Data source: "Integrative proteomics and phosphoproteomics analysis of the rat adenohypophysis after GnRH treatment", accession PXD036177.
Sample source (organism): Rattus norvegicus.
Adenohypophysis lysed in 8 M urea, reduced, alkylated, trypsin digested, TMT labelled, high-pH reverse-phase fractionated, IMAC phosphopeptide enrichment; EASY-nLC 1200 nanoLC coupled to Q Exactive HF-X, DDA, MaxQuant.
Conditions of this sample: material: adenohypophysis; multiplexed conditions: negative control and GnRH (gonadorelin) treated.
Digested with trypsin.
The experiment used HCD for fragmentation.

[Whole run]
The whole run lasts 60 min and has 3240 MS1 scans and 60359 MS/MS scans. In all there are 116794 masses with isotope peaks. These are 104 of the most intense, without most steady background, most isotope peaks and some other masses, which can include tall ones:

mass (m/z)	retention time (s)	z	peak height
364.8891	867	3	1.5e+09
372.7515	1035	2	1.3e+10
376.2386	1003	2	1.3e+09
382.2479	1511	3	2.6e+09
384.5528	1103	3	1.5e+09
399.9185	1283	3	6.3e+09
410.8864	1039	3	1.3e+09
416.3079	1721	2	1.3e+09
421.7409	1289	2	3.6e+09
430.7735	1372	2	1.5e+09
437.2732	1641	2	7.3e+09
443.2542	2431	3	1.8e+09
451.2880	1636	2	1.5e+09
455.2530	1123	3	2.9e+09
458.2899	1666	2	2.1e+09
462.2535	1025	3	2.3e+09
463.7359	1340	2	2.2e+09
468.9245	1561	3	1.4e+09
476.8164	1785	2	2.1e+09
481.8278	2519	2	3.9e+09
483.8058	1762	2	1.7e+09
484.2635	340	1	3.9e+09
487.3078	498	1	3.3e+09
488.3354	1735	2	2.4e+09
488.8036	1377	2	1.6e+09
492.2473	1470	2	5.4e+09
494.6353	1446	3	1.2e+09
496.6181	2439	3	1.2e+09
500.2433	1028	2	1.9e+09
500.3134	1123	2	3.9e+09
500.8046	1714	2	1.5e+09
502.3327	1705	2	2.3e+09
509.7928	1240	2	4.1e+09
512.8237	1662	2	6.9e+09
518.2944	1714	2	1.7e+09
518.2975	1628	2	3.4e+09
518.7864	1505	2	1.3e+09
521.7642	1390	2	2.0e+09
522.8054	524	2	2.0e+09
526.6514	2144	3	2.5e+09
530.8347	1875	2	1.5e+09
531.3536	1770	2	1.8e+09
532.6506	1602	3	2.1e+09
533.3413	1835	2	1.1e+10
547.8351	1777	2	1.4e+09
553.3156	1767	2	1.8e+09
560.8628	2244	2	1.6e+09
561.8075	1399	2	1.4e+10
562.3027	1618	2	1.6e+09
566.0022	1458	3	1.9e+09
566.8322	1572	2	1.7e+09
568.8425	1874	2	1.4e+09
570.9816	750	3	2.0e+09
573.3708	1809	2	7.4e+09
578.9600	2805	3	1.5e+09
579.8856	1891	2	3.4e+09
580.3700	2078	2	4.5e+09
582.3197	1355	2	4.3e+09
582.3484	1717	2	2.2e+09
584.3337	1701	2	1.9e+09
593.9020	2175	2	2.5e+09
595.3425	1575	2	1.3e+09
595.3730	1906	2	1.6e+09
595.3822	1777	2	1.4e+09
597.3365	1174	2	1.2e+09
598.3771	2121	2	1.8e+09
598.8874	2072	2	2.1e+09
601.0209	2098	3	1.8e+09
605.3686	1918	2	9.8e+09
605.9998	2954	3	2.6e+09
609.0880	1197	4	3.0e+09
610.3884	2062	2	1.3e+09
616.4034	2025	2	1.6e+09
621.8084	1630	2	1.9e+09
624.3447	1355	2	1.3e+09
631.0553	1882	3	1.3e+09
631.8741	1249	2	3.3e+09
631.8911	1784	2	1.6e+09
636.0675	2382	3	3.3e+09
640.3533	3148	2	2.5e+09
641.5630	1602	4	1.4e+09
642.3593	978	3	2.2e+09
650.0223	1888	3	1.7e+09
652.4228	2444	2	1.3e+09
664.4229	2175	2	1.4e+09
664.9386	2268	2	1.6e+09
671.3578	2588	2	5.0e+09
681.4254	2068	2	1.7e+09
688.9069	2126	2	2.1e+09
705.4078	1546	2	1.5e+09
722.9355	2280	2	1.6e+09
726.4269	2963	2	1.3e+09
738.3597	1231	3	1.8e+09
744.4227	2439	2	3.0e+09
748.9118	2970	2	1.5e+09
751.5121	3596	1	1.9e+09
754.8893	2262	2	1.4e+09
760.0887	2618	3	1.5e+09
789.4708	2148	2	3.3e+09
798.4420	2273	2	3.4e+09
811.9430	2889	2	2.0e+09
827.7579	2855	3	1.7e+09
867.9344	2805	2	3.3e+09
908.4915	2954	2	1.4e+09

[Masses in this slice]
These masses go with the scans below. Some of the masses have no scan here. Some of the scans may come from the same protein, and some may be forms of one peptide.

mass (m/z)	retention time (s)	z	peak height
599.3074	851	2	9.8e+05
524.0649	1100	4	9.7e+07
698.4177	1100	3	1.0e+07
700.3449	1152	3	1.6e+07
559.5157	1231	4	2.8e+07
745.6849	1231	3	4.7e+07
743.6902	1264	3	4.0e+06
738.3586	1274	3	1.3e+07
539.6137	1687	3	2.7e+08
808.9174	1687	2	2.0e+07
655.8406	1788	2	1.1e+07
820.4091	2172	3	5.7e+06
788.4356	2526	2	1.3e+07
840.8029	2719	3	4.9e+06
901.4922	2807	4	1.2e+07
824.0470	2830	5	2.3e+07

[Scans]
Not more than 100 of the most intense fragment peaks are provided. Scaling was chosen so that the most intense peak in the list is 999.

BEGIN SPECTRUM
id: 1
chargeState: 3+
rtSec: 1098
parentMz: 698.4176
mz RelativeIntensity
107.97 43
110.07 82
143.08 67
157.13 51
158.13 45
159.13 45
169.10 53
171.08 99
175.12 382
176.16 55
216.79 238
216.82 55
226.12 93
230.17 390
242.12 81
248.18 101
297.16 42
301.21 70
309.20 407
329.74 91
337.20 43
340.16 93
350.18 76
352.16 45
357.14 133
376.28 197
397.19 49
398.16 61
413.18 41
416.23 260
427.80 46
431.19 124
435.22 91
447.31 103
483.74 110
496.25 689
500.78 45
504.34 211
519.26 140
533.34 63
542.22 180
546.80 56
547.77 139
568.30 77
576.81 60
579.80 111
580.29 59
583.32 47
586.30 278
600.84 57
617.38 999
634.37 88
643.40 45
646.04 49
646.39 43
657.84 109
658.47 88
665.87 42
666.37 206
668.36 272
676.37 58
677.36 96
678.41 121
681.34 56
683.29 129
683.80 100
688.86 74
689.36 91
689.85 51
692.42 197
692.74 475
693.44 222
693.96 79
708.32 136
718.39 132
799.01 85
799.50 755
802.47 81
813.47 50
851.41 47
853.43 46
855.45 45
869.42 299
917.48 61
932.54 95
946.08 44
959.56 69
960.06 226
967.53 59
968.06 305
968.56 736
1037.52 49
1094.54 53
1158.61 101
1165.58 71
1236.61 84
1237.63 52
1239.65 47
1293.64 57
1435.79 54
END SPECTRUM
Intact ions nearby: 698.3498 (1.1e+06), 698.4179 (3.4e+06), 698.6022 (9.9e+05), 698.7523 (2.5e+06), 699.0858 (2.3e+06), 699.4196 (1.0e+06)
Putative peptide: (tmt)-AK(tmt)PVSSK(tmt)PDSAYR, secure
Source protein: Fatty acid CoA ligase Acsl3 (Acsl3, Q63151)
Identified fragments:
  175.12 y1
  230.17 tag ion
  301.21 b1
  329.74 b2^2
  427.80 b4^2
  496.25 y4
  568.30 y8-17^2
  576.81 y8^2
  658.47 b2
  692.42 precursor-18^3
  692.74 precursor-17^3
  708.32 y6
  718.39 y11^2
  799.50 b9^2
  960.06 b12^2
  1239.65 y9
  1435.79 y11

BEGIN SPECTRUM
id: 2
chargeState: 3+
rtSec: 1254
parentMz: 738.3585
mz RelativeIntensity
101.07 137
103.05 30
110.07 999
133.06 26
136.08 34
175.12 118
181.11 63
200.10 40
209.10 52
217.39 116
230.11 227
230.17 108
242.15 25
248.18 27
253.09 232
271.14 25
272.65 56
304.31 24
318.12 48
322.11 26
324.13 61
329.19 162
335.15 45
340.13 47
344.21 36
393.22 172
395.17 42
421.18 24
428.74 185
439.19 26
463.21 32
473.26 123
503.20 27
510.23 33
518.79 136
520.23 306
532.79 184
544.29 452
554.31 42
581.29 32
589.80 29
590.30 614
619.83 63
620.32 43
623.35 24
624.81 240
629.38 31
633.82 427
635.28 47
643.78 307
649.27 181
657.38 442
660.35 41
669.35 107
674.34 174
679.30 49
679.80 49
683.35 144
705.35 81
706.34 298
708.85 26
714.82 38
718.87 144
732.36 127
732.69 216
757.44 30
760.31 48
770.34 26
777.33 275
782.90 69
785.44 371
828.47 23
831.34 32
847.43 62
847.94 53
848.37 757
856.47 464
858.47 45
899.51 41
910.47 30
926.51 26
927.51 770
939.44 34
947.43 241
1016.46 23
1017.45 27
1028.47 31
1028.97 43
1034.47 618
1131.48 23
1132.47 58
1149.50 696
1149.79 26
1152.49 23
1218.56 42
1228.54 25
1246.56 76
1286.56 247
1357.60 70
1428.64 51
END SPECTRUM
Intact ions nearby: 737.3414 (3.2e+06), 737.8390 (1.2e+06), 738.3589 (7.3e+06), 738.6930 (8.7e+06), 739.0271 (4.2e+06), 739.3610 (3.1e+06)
Putative peptide: (tmt)-NEAIQAAHDSVAQEGQC(cam)R, secure
Source protein: Ubiquitin carboxyl-terminal hydrolase isozyme L1 (Uchl1, Q00981)
Identified fragments:
  101.07 imm Q
  110.07 imm H
  175.12 y1
  181.11 int. AH-28
  200.10 int. QA
  209.10 int. AH
  230.17 tag ion
  242.15 int. IQ
  253.09 int. HD
  271.14 int. QAA
  318.12 y2-17
  322.11 int. HDS-18
  324.13 int. AHD
  335.15 y2
  340.13 int. HDS
  344.21 b1
  395.17 int. AAHD
  439.19 int. HDSV
  463.21 y3
  473.26 b2
  503.20 y4-17
  520.23 y4
  532.79 b8^2
  544.29 b3
  590.30 b9^2
  624.81 b10-18^2
  633.82 b10^2
  643.78 y11^2
  649.27 y5
  657.38 b4
  674.34 b11-18^2
  679.30 y12^2
  679.80 y12^2 M+1
  683.35 b11^2
  714.82 y13^2
  718.87 b12^2
  732.36 precursor-18^3
  732.69 precursor-17^3
  757.44 a5
  760.31 y6-17
  770.34 y14-17^2
  777.33 y6
  782.90 b13^2
  785.44 b5
  828.47 a6
  831.34 y7-17
  847.43 b14^2
  848.37 y7
  856.47 b6
  899.51 a7
  927.51 b7
  947.43 y8
  1016.46 y9-18
  1017.45 y9-17
  1034.47 y9
  1131.48 y10-18
  1132.47 y10-17
  1149.50 y10
  1286.56 y11
  1357.60 y12
  1428.64 y13

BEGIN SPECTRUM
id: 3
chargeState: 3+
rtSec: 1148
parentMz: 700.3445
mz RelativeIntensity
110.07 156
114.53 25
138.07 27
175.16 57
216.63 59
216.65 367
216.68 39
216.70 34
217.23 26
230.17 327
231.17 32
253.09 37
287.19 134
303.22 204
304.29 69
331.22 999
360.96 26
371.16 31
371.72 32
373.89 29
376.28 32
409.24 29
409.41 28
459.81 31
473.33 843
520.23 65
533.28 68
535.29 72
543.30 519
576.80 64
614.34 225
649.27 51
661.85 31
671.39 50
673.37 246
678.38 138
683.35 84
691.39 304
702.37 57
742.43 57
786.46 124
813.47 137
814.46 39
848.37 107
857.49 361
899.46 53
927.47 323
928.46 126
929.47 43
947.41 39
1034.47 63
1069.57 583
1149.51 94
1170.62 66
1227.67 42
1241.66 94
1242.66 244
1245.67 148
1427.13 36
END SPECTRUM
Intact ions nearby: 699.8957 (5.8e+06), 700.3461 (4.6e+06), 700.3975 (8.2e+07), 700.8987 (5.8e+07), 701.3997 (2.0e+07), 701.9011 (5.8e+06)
Against scan 2, the neutral mass is about 114.04 Da lighter. The peaks in common include that scan's y4, y5, y7, y9 and y10. Shifted by that mass, divided by the ion's charge: that scan's b5 to 671.39 (b4 here), b6 to 742.43 (b5 here), b7 to 813.47 (b6 here), b9^2 to 533.28 (b8^2 here), b10^2 to 576.80 (b9^2 here).
Putative peptide: (tmt)-EAIQAAHDSVAQEGQC(cam)R, probable
Source protein: Ubiquitin carboxyl-terminal hydrolase isozyme L1 (Uchl1, Q00981)
Identified fragments:
  110.07 imm H
  230.17 tag ion
  331.22 a1
  520.23 y4
  533.28 b8^2
  576.80 b9^2
  649.27 y5
  661.85 b11^2
  671.39 b4
  742.43 b5
  813.47 b6
  848.37 y7
  1034.47 y9
  1149.51 y10

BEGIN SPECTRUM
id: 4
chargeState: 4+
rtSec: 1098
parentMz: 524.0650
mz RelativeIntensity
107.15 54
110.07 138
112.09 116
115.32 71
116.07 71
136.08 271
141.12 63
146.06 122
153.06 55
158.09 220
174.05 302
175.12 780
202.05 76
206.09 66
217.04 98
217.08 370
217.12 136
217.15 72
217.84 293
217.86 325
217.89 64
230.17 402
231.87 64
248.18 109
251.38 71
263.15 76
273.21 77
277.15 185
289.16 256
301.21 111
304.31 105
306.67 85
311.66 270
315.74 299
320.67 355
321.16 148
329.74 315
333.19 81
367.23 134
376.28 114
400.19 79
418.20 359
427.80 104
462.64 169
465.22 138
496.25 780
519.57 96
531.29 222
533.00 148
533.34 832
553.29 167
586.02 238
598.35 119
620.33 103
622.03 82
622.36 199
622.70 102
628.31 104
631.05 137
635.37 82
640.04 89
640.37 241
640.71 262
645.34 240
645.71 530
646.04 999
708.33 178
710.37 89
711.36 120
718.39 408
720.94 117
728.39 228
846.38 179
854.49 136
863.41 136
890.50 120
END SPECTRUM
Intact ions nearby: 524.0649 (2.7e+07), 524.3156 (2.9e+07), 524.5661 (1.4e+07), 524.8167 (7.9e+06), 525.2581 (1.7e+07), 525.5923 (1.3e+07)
Same neutral mass as scan 1, in a different charge state and at about the same time. The peaks in common include scan 1's b1, b2^2, b4^2, y1, y4, y6 and y11^2.
Putative peptide: (tmt)-AK(tmt)PVSSK(tmt)PDSAYR, secure
Source protein: Fatty acid CoA ligase Acsl3 (Acsl3, Q63151)
Identified fragments:
  112.09 imm R-17
  136.08 imm Y
  158.09 y1-17
  175.12 y1
  230.17 tag ion
  273.21 a1
  301.21 b1
  329.74 b2^2
  427.80 b4^2
  462.64 b7^3
  496.25 y4
  519.57 precursor-18^4
  533.34 b9^3
  586.02 b11^3
  598.35 y12^3
  620.33 y9^2
  708.33 y6
  718.39 y11^2

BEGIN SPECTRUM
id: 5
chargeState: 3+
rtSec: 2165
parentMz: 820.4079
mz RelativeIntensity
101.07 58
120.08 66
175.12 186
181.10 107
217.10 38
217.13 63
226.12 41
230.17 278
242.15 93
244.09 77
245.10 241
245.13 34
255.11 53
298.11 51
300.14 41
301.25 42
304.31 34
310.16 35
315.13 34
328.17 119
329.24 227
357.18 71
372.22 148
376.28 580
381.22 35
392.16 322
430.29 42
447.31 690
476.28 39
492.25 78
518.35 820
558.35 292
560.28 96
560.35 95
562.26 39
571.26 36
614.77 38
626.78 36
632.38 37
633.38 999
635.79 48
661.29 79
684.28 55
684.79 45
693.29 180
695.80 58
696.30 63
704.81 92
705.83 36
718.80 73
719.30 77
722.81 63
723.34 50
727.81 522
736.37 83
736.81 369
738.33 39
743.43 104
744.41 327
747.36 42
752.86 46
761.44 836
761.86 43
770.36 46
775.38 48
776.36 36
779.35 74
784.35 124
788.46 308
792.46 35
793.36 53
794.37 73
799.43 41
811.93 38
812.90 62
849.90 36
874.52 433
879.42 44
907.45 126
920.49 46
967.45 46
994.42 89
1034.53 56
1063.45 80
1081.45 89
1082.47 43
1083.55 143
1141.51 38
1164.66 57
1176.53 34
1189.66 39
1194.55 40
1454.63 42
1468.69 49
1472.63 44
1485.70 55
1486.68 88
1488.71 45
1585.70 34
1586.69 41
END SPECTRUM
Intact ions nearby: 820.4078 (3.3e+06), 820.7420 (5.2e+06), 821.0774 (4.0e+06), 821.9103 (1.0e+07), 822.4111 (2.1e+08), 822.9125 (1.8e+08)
Putative peptide: M(ox)PFPVNHGASSEDSLLQDAAK(tmt), favoured; MP(ox)FPVNHGASSEDSLLQDAAK(tmt), outside chance
Too few site-determining ions to place the modification firmly.
Source protein: Ubiquitin carboxyl-terminal hydrolase isozyme L1 (Uchl1, Q00981)
Identified fragments (first sequence):
  101.07 imm Q
  120.08 imm F
  181.10 b2-64
  217.10 a2
  217.13 int. PF-28
  230.17 tag ion
  242.15 int. LQ
  244.09 int. QD
  245.10 b2
  245.13 int. PF
  315.13 int. QDA
  328.17 b3-64
  357.18 int. LQD
  372.22 y5-18^2
  376.28 y1
  381.22 y5^2
  392.16 b3
  430.29 y2-17
  447.31 y2
  518.35 y3
  562.26 b11-18^2
  571.26 b11^2
  626.78 b12-18^2
  633.38 y4
  635.79 b12^2
  684.79 b13-17^2
  693.29 b13^2
  727.81 b14-18^2
  736.81 b14^2
  743.43 y5-18
  744.41 y5-17
  761.44 y5
  784.35 b15-18^2
  793.36 b15^2
  849.90 b16^2
  874.52 y6
  967.45 b9
  1034.53 y18^2
  1141.51 b11
  1189.66 y9
  1472.63 b14
  1585.70 b15
  1586.69 b15 M+1

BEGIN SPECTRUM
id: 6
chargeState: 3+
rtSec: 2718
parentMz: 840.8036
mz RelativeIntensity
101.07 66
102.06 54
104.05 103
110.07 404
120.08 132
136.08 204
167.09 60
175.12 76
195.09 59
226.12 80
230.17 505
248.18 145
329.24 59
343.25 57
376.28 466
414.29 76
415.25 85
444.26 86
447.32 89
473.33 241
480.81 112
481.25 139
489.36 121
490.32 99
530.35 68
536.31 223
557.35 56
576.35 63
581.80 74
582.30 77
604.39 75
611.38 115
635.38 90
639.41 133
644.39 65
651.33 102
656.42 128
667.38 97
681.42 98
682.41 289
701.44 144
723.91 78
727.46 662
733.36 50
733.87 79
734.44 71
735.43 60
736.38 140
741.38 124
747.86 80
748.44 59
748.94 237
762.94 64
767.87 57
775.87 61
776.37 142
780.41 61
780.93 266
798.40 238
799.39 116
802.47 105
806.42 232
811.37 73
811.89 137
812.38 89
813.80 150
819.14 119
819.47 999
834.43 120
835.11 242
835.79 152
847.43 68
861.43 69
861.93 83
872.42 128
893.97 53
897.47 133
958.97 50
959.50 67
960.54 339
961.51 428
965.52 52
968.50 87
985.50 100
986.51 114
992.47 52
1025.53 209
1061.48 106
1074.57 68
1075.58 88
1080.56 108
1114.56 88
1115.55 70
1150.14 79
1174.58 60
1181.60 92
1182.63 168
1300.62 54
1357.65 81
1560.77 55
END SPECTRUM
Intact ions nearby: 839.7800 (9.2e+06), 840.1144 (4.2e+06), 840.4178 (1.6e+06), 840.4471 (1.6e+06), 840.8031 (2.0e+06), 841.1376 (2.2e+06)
Putative peptide: (tmt)-MQ(deam)LK(tmt)PM(ox)EINPEMLNK(tmt), outside chance; (tmt)-M(ox)Q(deam)LK(tmt)PMEINPEMLNK(tmt), outside chance
Too few site-determining ions to place the modification firmly.
Source protein: Ubiquitin carboxyl-terminal hydrolase isozyme L1 (Uchl1, Q00981), if the peptide is right
Identified fragments (first sequence):
  102.06 imm E
  104.05 imm M
  230.17 tag ion
  376.28 y1
  480.81 b4^2
  490.32 y2
  667.38 b7^2
  723.91 b8^2
  734.44 y4
  780.93 b9^2
  819.47 precursor-64^3
  893.97 b11^2
  959.50 b12^2
  960.54 y6
  1074.57 y7
  1075.58 y7 M+1
  1560.77 y11

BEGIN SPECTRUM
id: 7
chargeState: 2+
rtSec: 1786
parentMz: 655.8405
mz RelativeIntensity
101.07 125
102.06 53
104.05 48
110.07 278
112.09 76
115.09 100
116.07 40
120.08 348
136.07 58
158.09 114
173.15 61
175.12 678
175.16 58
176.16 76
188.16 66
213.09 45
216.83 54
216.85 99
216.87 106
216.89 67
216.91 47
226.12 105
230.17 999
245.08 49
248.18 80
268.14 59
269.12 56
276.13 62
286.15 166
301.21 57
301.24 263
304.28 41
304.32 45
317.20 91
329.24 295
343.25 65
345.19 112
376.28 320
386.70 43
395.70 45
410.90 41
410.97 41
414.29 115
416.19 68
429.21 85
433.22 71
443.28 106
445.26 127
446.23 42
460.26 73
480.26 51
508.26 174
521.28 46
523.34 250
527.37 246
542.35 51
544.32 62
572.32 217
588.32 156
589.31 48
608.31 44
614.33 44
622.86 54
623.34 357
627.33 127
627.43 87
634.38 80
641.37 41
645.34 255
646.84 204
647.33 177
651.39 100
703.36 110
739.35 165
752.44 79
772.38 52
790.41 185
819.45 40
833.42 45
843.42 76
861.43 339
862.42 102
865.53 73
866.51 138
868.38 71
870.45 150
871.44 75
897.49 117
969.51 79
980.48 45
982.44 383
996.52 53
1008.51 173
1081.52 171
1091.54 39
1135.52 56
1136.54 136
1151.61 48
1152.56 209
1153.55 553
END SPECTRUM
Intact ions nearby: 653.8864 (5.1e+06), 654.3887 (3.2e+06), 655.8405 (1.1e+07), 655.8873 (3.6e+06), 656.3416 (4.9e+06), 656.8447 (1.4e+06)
Putative peptide: (tmt)-VNEMSAFQR, secure
Source protein: Fatty acid CoA ligase Acsl3 (Acsl3, Q63151)
Identified fragments:
  101.07 imm Q
  102.06 imm E
  104.05 imm M
  112.09 imm R-17
  120.08 imm F
  158.09 y1-17
  175.12 y1
  230.17 tag ion
  286.15 y2-17
  301.24 a1
  329.24 b1
  433.22 y3-17
  443.28 b2
  521.28 y4
  544.32 a3
  572.32 b3
  608.31 y5
  646.84 precursor-18^2
  647.33 precursor-17^2
  703.36 b4
  739.35 y6
  772.38 b5-18
  790.41 b5
  843.42 b6-18
  861.43 b6
  868.38 y7
  982.44 y8
  1008.51 b7
  1136.54 b8
Probable co-eluting peptide: (tmt)-TEQGPQVDETQFK(tmt)/3 at m/z 655.68, with y1 376.28, b2 460.26, y2 523.34, b3 588.32, b4 645.34, b6 870.45, b7 969.51, y6 996.52

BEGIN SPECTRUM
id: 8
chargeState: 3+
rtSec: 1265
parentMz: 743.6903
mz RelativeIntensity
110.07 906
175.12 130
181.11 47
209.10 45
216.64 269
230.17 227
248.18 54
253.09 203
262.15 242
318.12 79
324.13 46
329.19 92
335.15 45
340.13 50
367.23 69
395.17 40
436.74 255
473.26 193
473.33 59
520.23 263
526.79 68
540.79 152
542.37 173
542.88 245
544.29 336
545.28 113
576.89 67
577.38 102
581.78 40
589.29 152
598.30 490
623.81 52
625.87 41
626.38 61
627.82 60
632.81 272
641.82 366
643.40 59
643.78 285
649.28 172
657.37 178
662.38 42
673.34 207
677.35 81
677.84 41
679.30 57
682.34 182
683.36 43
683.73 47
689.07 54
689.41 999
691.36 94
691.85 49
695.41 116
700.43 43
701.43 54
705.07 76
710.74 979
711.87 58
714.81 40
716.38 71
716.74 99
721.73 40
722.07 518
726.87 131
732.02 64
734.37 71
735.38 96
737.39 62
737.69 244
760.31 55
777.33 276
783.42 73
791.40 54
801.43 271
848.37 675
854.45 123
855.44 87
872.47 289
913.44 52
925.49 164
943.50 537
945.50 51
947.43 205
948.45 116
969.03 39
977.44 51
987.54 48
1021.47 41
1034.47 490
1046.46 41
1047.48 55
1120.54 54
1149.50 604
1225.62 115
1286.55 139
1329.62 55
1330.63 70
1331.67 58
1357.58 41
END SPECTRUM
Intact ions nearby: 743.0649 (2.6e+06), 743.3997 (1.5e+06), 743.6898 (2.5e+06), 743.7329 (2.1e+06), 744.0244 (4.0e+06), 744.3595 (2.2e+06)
Putative peptide: none found

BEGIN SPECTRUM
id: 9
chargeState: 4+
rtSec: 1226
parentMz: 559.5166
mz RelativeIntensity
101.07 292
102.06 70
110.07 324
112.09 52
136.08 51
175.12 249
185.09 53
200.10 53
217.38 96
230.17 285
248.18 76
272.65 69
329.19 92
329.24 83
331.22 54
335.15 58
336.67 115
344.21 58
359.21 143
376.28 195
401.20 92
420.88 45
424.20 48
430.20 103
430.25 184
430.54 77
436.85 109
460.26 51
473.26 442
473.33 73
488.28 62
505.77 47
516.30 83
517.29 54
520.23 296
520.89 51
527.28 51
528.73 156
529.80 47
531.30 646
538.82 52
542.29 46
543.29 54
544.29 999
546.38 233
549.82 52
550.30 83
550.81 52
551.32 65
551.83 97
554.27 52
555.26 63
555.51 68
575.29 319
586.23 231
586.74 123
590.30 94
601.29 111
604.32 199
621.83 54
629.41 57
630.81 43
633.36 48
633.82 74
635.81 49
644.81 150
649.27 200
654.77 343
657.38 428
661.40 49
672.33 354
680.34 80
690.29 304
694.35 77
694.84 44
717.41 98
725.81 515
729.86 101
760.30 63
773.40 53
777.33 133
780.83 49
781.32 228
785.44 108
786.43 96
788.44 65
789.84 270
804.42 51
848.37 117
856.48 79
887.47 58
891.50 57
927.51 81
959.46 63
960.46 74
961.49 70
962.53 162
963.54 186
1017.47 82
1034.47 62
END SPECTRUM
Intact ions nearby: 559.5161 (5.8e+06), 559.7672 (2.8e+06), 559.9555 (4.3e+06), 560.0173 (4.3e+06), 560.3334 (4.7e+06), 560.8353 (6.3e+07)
Against scan 2, the neutral mass is about 21.98 Da heavier. The peaks in common include scan 2's b7, y1, y2, y4, y5, y6, y7 and y9. Moved by the same mass, divided by the ion's charge: that scan's b9^2 to 601.29, b10^2 to 644.81, b11^2 to 694.35, b12^2 to 729.86, y11^2 to 654.77.
Putative peptide: (tmt)-NEAIQAAHDSVAQEGQC(cam)R + a sodium ion in place of a proton (+21.982 Da) (site open), probable
Source protein: Ubiquitin carboxyl-terminal hydrolase isozyme L1 (Uchl1, Q00981)
Identified fragments:
  101.07 imm Q
  102.06 imm E
  110.07 imm H
  112.09 imm R-17
  175.12 y1
  200.10 int. QA
  230.17 tag ion
  335.15 y2
  344.21 b1
  436.85 y11^3
  473.26 b2
  516.30 a3
  520.23 y4
  544.29 b3
  555.26 precursor-17^4
  555.51 precursor-17^4 M+1
  601.29 b9^2
  635.81 b10-18^2
  644.81 b10^2
  649.27 y5
  654.77 y11^2
  657.38 b4
  690.29 y12^2
  694.35 b11^2
  725.81 y13^2
  729.86 b12^2
  760.30 y6-17
  777.33 y6
  780.83 y14-18^2
  781.32 y14-17^2
  785.44 b5
  789.84 y14^2
  848.37 y7
  856.48 b6
  927.51 b7
  1034.47 y9

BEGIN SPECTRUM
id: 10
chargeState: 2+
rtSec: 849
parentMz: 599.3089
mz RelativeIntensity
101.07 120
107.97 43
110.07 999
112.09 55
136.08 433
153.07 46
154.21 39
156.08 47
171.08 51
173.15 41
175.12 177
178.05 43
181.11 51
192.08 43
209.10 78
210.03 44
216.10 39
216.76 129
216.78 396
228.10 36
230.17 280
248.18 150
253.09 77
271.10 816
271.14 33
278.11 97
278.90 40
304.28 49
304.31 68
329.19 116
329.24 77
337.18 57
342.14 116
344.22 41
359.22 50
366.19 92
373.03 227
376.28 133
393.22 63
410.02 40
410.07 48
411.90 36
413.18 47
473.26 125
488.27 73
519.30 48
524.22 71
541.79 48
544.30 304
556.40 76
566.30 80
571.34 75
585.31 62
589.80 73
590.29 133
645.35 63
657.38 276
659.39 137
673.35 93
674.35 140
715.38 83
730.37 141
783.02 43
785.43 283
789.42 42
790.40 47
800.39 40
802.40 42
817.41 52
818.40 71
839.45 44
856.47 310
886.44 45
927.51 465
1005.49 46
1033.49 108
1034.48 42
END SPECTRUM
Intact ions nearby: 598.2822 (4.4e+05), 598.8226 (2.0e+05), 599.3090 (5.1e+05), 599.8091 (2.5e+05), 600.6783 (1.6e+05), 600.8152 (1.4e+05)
Compared with scan 2, this peptide measures about 1015.45 Da lighter. Recurring here: that scan's b1, b2, b3, b4, b5, b6 and b7. Moved by the same mass: that scan's y11 to 271.10 (y2 here), y12 to 342.14 (y3 here), y13 to 413.18 (y4 here).
Putative peptide: (tmt)-NEAIQAAHD, secure
Source protein: Ubiquitin carboxyl-terminal hydrolase isozyme L1 (Uchl1, Q00981)
Identified fragments:
  101.07 imm Q
  110.07 imm H
  181.11 int. AH-28
  209.10 int. AH
  230.17 tag ion
  253.09 y2-18
  271.10 y2
  342.14 y3
  344.22 b1
  413.18 y4
  473.26 b2
  524.22 y5-17
  544.30 b3
  590.29 precursor-18^2
  657.38 b4
  785.43 b5
  839.45 b6-17
  856.47 b6
  927.51 b7

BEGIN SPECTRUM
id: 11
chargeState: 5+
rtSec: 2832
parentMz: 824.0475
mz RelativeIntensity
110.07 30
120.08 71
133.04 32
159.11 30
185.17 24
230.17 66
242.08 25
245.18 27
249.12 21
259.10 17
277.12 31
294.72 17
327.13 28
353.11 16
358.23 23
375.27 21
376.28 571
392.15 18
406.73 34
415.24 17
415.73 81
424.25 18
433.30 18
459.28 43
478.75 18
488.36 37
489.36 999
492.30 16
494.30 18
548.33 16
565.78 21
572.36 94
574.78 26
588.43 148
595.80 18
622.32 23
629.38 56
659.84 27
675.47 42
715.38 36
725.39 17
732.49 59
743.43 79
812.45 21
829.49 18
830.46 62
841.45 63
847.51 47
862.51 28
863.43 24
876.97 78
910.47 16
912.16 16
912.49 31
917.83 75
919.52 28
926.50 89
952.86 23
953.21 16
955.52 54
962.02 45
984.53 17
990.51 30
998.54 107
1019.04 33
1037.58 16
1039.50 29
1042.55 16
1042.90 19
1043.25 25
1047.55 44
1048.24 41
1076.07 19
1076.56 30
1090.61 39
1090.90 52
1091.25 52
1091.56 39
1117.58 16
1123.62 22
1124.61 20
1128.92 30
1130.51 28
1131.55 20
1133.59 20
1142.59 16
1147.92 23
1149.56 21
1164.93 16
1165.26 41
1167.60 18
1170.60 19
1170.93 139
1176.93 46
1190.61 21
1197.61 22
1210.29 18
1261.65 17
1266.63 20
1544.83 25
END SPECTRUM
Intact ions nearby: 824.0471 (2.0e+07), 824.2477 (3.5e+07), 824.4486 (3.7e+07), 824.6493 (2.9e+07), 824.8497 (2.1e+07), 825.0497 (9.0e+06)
Putative peptide: (tmt)-QTIGNSC(cam)GTIGLIHAVANNQDK(tmt)LEFEDGSVLK(tmt), secure
Source protein: Ubiquitin carboxyl-terminal hydrolase isozyme L1 (Uchl1, Q00981)
Identified fragments:
  110.07 imm H
  120.08 imm F
  133.04 imm C(cam)
  230.17 tag ion
  245.18 y2^2
  249.12 int. EF-28
  259.10 int. GNS
  277.12 int. EF
  294.72 y3^2
  358.23 b1
  376.28 y1
  392.15 int. FED
  459.28 b2
  489.36 y2
  572.36 b3
  588.43 y3
  629.38 b4
  675.47 y4
  732.49 y5
  743.43 b5
  812.45 y18^3
  830.46 b6
  841.45 b14^2
  847.51 y6
  876.97 b15^2
  917.83 b22^3
  919.52 y12^2
  926.50 b16^2
  955.52 b23^3
  962.02 b17^2
  998.54 b24^3
  1019.04 b18^2
  1042.90 y25^3
  1076.07 b19^2
  1076.56 b19^2 M+1
  1123.62 y8
  1124.61 y16-17^2
  1128.92 b27^3
  1147.92 b28^3
  1176.93 b29^3
  1197.61 b21^2
  1261.65 b10
  1544.83 b13

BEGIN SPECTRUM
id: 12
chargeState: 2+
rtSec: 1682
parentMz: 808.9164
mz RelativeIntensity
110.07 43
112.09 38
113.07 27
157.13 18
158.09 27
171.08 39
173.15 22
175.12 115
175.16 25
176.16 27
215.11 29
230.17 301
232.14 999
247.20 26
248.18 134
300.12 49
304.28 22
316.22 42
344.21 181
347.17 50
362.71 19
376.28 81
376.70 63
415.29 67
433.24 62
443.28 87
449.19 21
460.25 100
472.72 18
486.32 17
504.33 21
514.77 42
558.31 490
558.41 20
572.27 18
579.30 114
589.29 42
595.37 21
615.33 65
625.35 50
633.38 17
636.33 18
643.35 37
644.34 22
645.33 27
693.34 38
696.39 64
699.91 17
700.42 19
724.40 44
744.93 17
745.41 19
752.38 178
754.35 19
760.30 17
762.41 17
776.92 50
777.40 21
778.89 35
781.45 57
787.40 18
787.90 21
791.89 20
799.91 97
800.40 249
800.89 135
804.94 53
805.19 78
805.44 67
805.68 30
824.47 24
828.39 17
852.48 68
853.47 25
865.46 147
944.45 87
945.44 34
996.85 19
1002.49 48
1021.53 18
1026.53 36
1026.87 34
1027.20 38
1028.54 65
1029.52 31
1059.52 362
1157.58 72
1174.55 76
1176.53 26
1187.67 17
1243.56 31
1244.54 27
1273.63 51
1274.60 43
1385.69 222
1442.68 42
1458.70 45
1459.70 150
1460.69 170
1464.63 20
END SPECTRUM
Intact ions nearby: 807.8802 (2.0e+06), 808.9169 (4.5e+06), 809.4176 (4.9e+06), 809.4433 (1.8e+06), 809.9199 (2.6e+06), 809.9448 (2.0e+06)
Putative peptide: (tmt)-NVDGHLYELDGR, secure
Source protein: Ubiquitin carboxyl-terminal hydrolase isozyme L1 (Uchl1, Q00981)
Identified fragments:
  110.07 imm H
  112.09 imm R-17
  158.09 y1-17
  175.12 y1
  215.11 y2-17
  230.17 tag ion
  232.14 y2
  316.22 a1
  344.21 b1
  347.17 y3
  415.29 a2
  433.24 b6^2
  443.28 b2
  460.25 y4
  514.77 b7^2
  558.31 b3
  572.27 y5-17
  579.30 b8^2
  589.29 y5
  615.33 b4
  693.34 b10^2
  752.38 b5
  799.91 precursor-18^2
  800.40 precursor-17^2
  865.46 b6
  1002.49 y8
  1028.54 b7
  1059.52 y9
  1157.58 b8
  1174.55 y10
  1273.63 y11
  1385.69 b10

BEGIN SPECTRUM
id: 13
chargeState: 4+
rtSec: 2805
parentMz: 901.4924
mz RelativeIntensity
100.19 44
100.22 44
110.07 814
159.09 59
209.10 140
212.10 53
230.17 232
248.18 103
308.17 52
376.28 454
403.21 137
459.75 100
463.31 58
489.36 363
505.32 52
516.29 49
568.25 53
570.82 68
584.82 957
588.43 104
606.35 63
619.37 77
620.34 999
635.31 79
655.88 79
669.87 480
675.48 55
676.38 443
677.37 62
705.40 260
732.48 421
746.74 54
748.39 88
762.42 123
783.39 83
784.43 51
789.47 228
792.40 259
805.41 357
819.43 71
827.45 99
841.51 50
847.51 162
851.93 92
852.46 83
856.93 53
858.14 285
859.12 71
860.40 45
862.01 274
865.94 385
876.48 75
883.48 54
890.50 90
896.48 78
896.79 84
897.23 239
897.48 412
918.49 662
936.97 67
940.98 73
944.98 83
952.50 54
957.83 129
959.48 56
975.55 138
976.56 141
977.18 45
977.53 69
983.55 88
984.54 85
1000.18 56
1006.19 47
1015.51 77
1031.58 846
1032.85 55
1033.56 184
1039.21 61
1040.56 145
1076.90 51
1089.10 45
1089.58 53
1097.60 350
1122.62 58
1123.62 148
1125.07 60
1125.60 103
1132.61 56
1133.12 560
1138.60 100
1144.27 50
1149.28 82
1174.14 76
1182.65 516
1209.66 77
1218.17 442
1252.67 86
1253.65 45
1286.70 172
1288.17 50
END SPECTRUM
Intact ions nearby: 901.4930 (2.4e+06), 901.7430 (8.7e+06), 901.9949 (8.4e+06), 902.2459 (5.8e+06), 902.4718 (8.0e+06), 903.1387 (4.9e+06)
Compared with scan 11, the neutral mass is about 513.26 Da lighter. Shared peaks include scan 11's y1, y2, y3, y5, y6 and y8. Moved by the same mass, divided by the ion's charge: scan 11's b10 to 748.39 (b5 here), b13 to 1031.58 (b8 here), b14^2 to 584.82 (b9^2 here), b15^2 to 620.34 (b10^2 here), b16^2 to 669.87 (b11^2 here).
Putative peptide: (tmt)-SC(cam)GTIGLIHAVANNQDK(tmt)LEFEDGSVLK(tmt), secure
Source protein: Ubiquitin carboxyl-terminal hydrolase isozyme L1 (Uchl1, Q00981)
Identified fragments:
  110.07 imm H
  209.10 int. HA
  230.17 tag ion
  308.17 int. HAV
  376.28 y1
  489.36 y2
  584.82 b9^2
  588.43 y3
  620.34 b10^2
  635.31 b4
  669.87 b11^2
  705.40 b12^2
  732.48 y5
  746.74 b17^3
  748.39 b5
  762.42 b13^2
  784.43 b18^3
  805.41 b6
  819.43 b14^2
  827.45 b19^3
  847.51 y6
  858.14 y19^3
  862.01 y11^2
  876.48 b20^3
  890.50 a7
  897.23 precursor-17^4
  897.48 precursor-17^4 M+1
  918.49 b7
  940.98 b16^2
  957.83 b22^3
  976.56 y7
  983.55 y13^2
  1031.58 b8
  1040.56 y14^2
  1097.60 y15^2
  1123.62 y8
  1133.12 y16^2
  1174.14 y17-17^2
  1182.65 y17^2
  1209.66 y18-17^2
  1218.17 y18^2
  1252.67 y9
  1286.70 y19^2

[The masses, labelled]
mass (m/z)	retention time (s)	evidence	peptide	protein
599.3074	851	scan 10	(tmt)-NEAIQAAHD	Uchl1
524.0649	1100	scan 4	(tmt)-AK(tmt)PVSSK(tmt)PDSAYR	Acsl3
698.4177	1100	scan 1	(tmt)-AK(tmt)PVSSK(tmt)PDSAYR	Acsl3
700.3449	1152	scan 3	(tmt)-EAIQAAHDSVAQEGQC(cam)R	Uchl1
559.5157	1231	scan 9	(tmt)-NEAIQAAHDSVAQEGQC(cam)R with a sodium ion in place of a proton (+21.982 Da); the site is not settled	Uchl1
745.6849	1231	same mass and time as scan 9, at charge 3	(tmt)-NEAIQAAHDSVAQEGQC(cam)R with a sodium ion in place of a proton (+21.982 Da) (unlocalised)	Uchl1
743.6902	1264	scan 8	no label	-
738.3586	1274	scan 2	(tmt)-NEAIQAAHDSVAQEGQC(cam)R	Uchl1
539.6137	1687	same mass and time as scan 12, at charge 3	(tmt)-NVDGHLYELDGR	Uchl1
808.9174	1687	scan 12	(tmt)-NVDGHLYELDGR	Uchl1
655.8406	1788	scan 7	(tmt)-VNEMSAFQR	Acsl3
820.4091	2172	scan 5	M(ox)PFPVNHGASSEDSLLQDAAK(tmt) (site uncertain)	Uchl1
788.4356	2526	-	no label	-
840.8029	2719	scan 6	(tmt)-MQ(deam)LK(tmt)PM(ox)EINPEMLNK(tmt) (only a guess)	Uchl1, if the peptide is right
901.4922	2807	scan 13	(tmt)-SC(cam)GTIGLIHAVANNQDK(tmt)LEFEDGSVLK(tmt)	Uchl1
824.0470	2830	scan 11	(tmt)-QTIGNSC(cam)GTIGLIHAVANNQDK(tmt)LEFEDGSVLK(tmt)	Uchl1

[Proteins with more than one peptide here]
- Scans 1, 4 and 7: 2 peptides of Fatty acid CoA ligase Acsl3 (Acsl3, Q63151). These scans cover residues 57-69 and 398-406 of its 720 residues.
- Scans 2, 3, 5, 9, 10, 11, 12 and 13: 7 peptides of Ubiquitin carboxyl-terminal hydrolase isozyme L1 (Uchl1, Q00981). These scans cover residues 84-115, 136-153 and 167-199 of its 223 residues. Scan 6 may belong here too.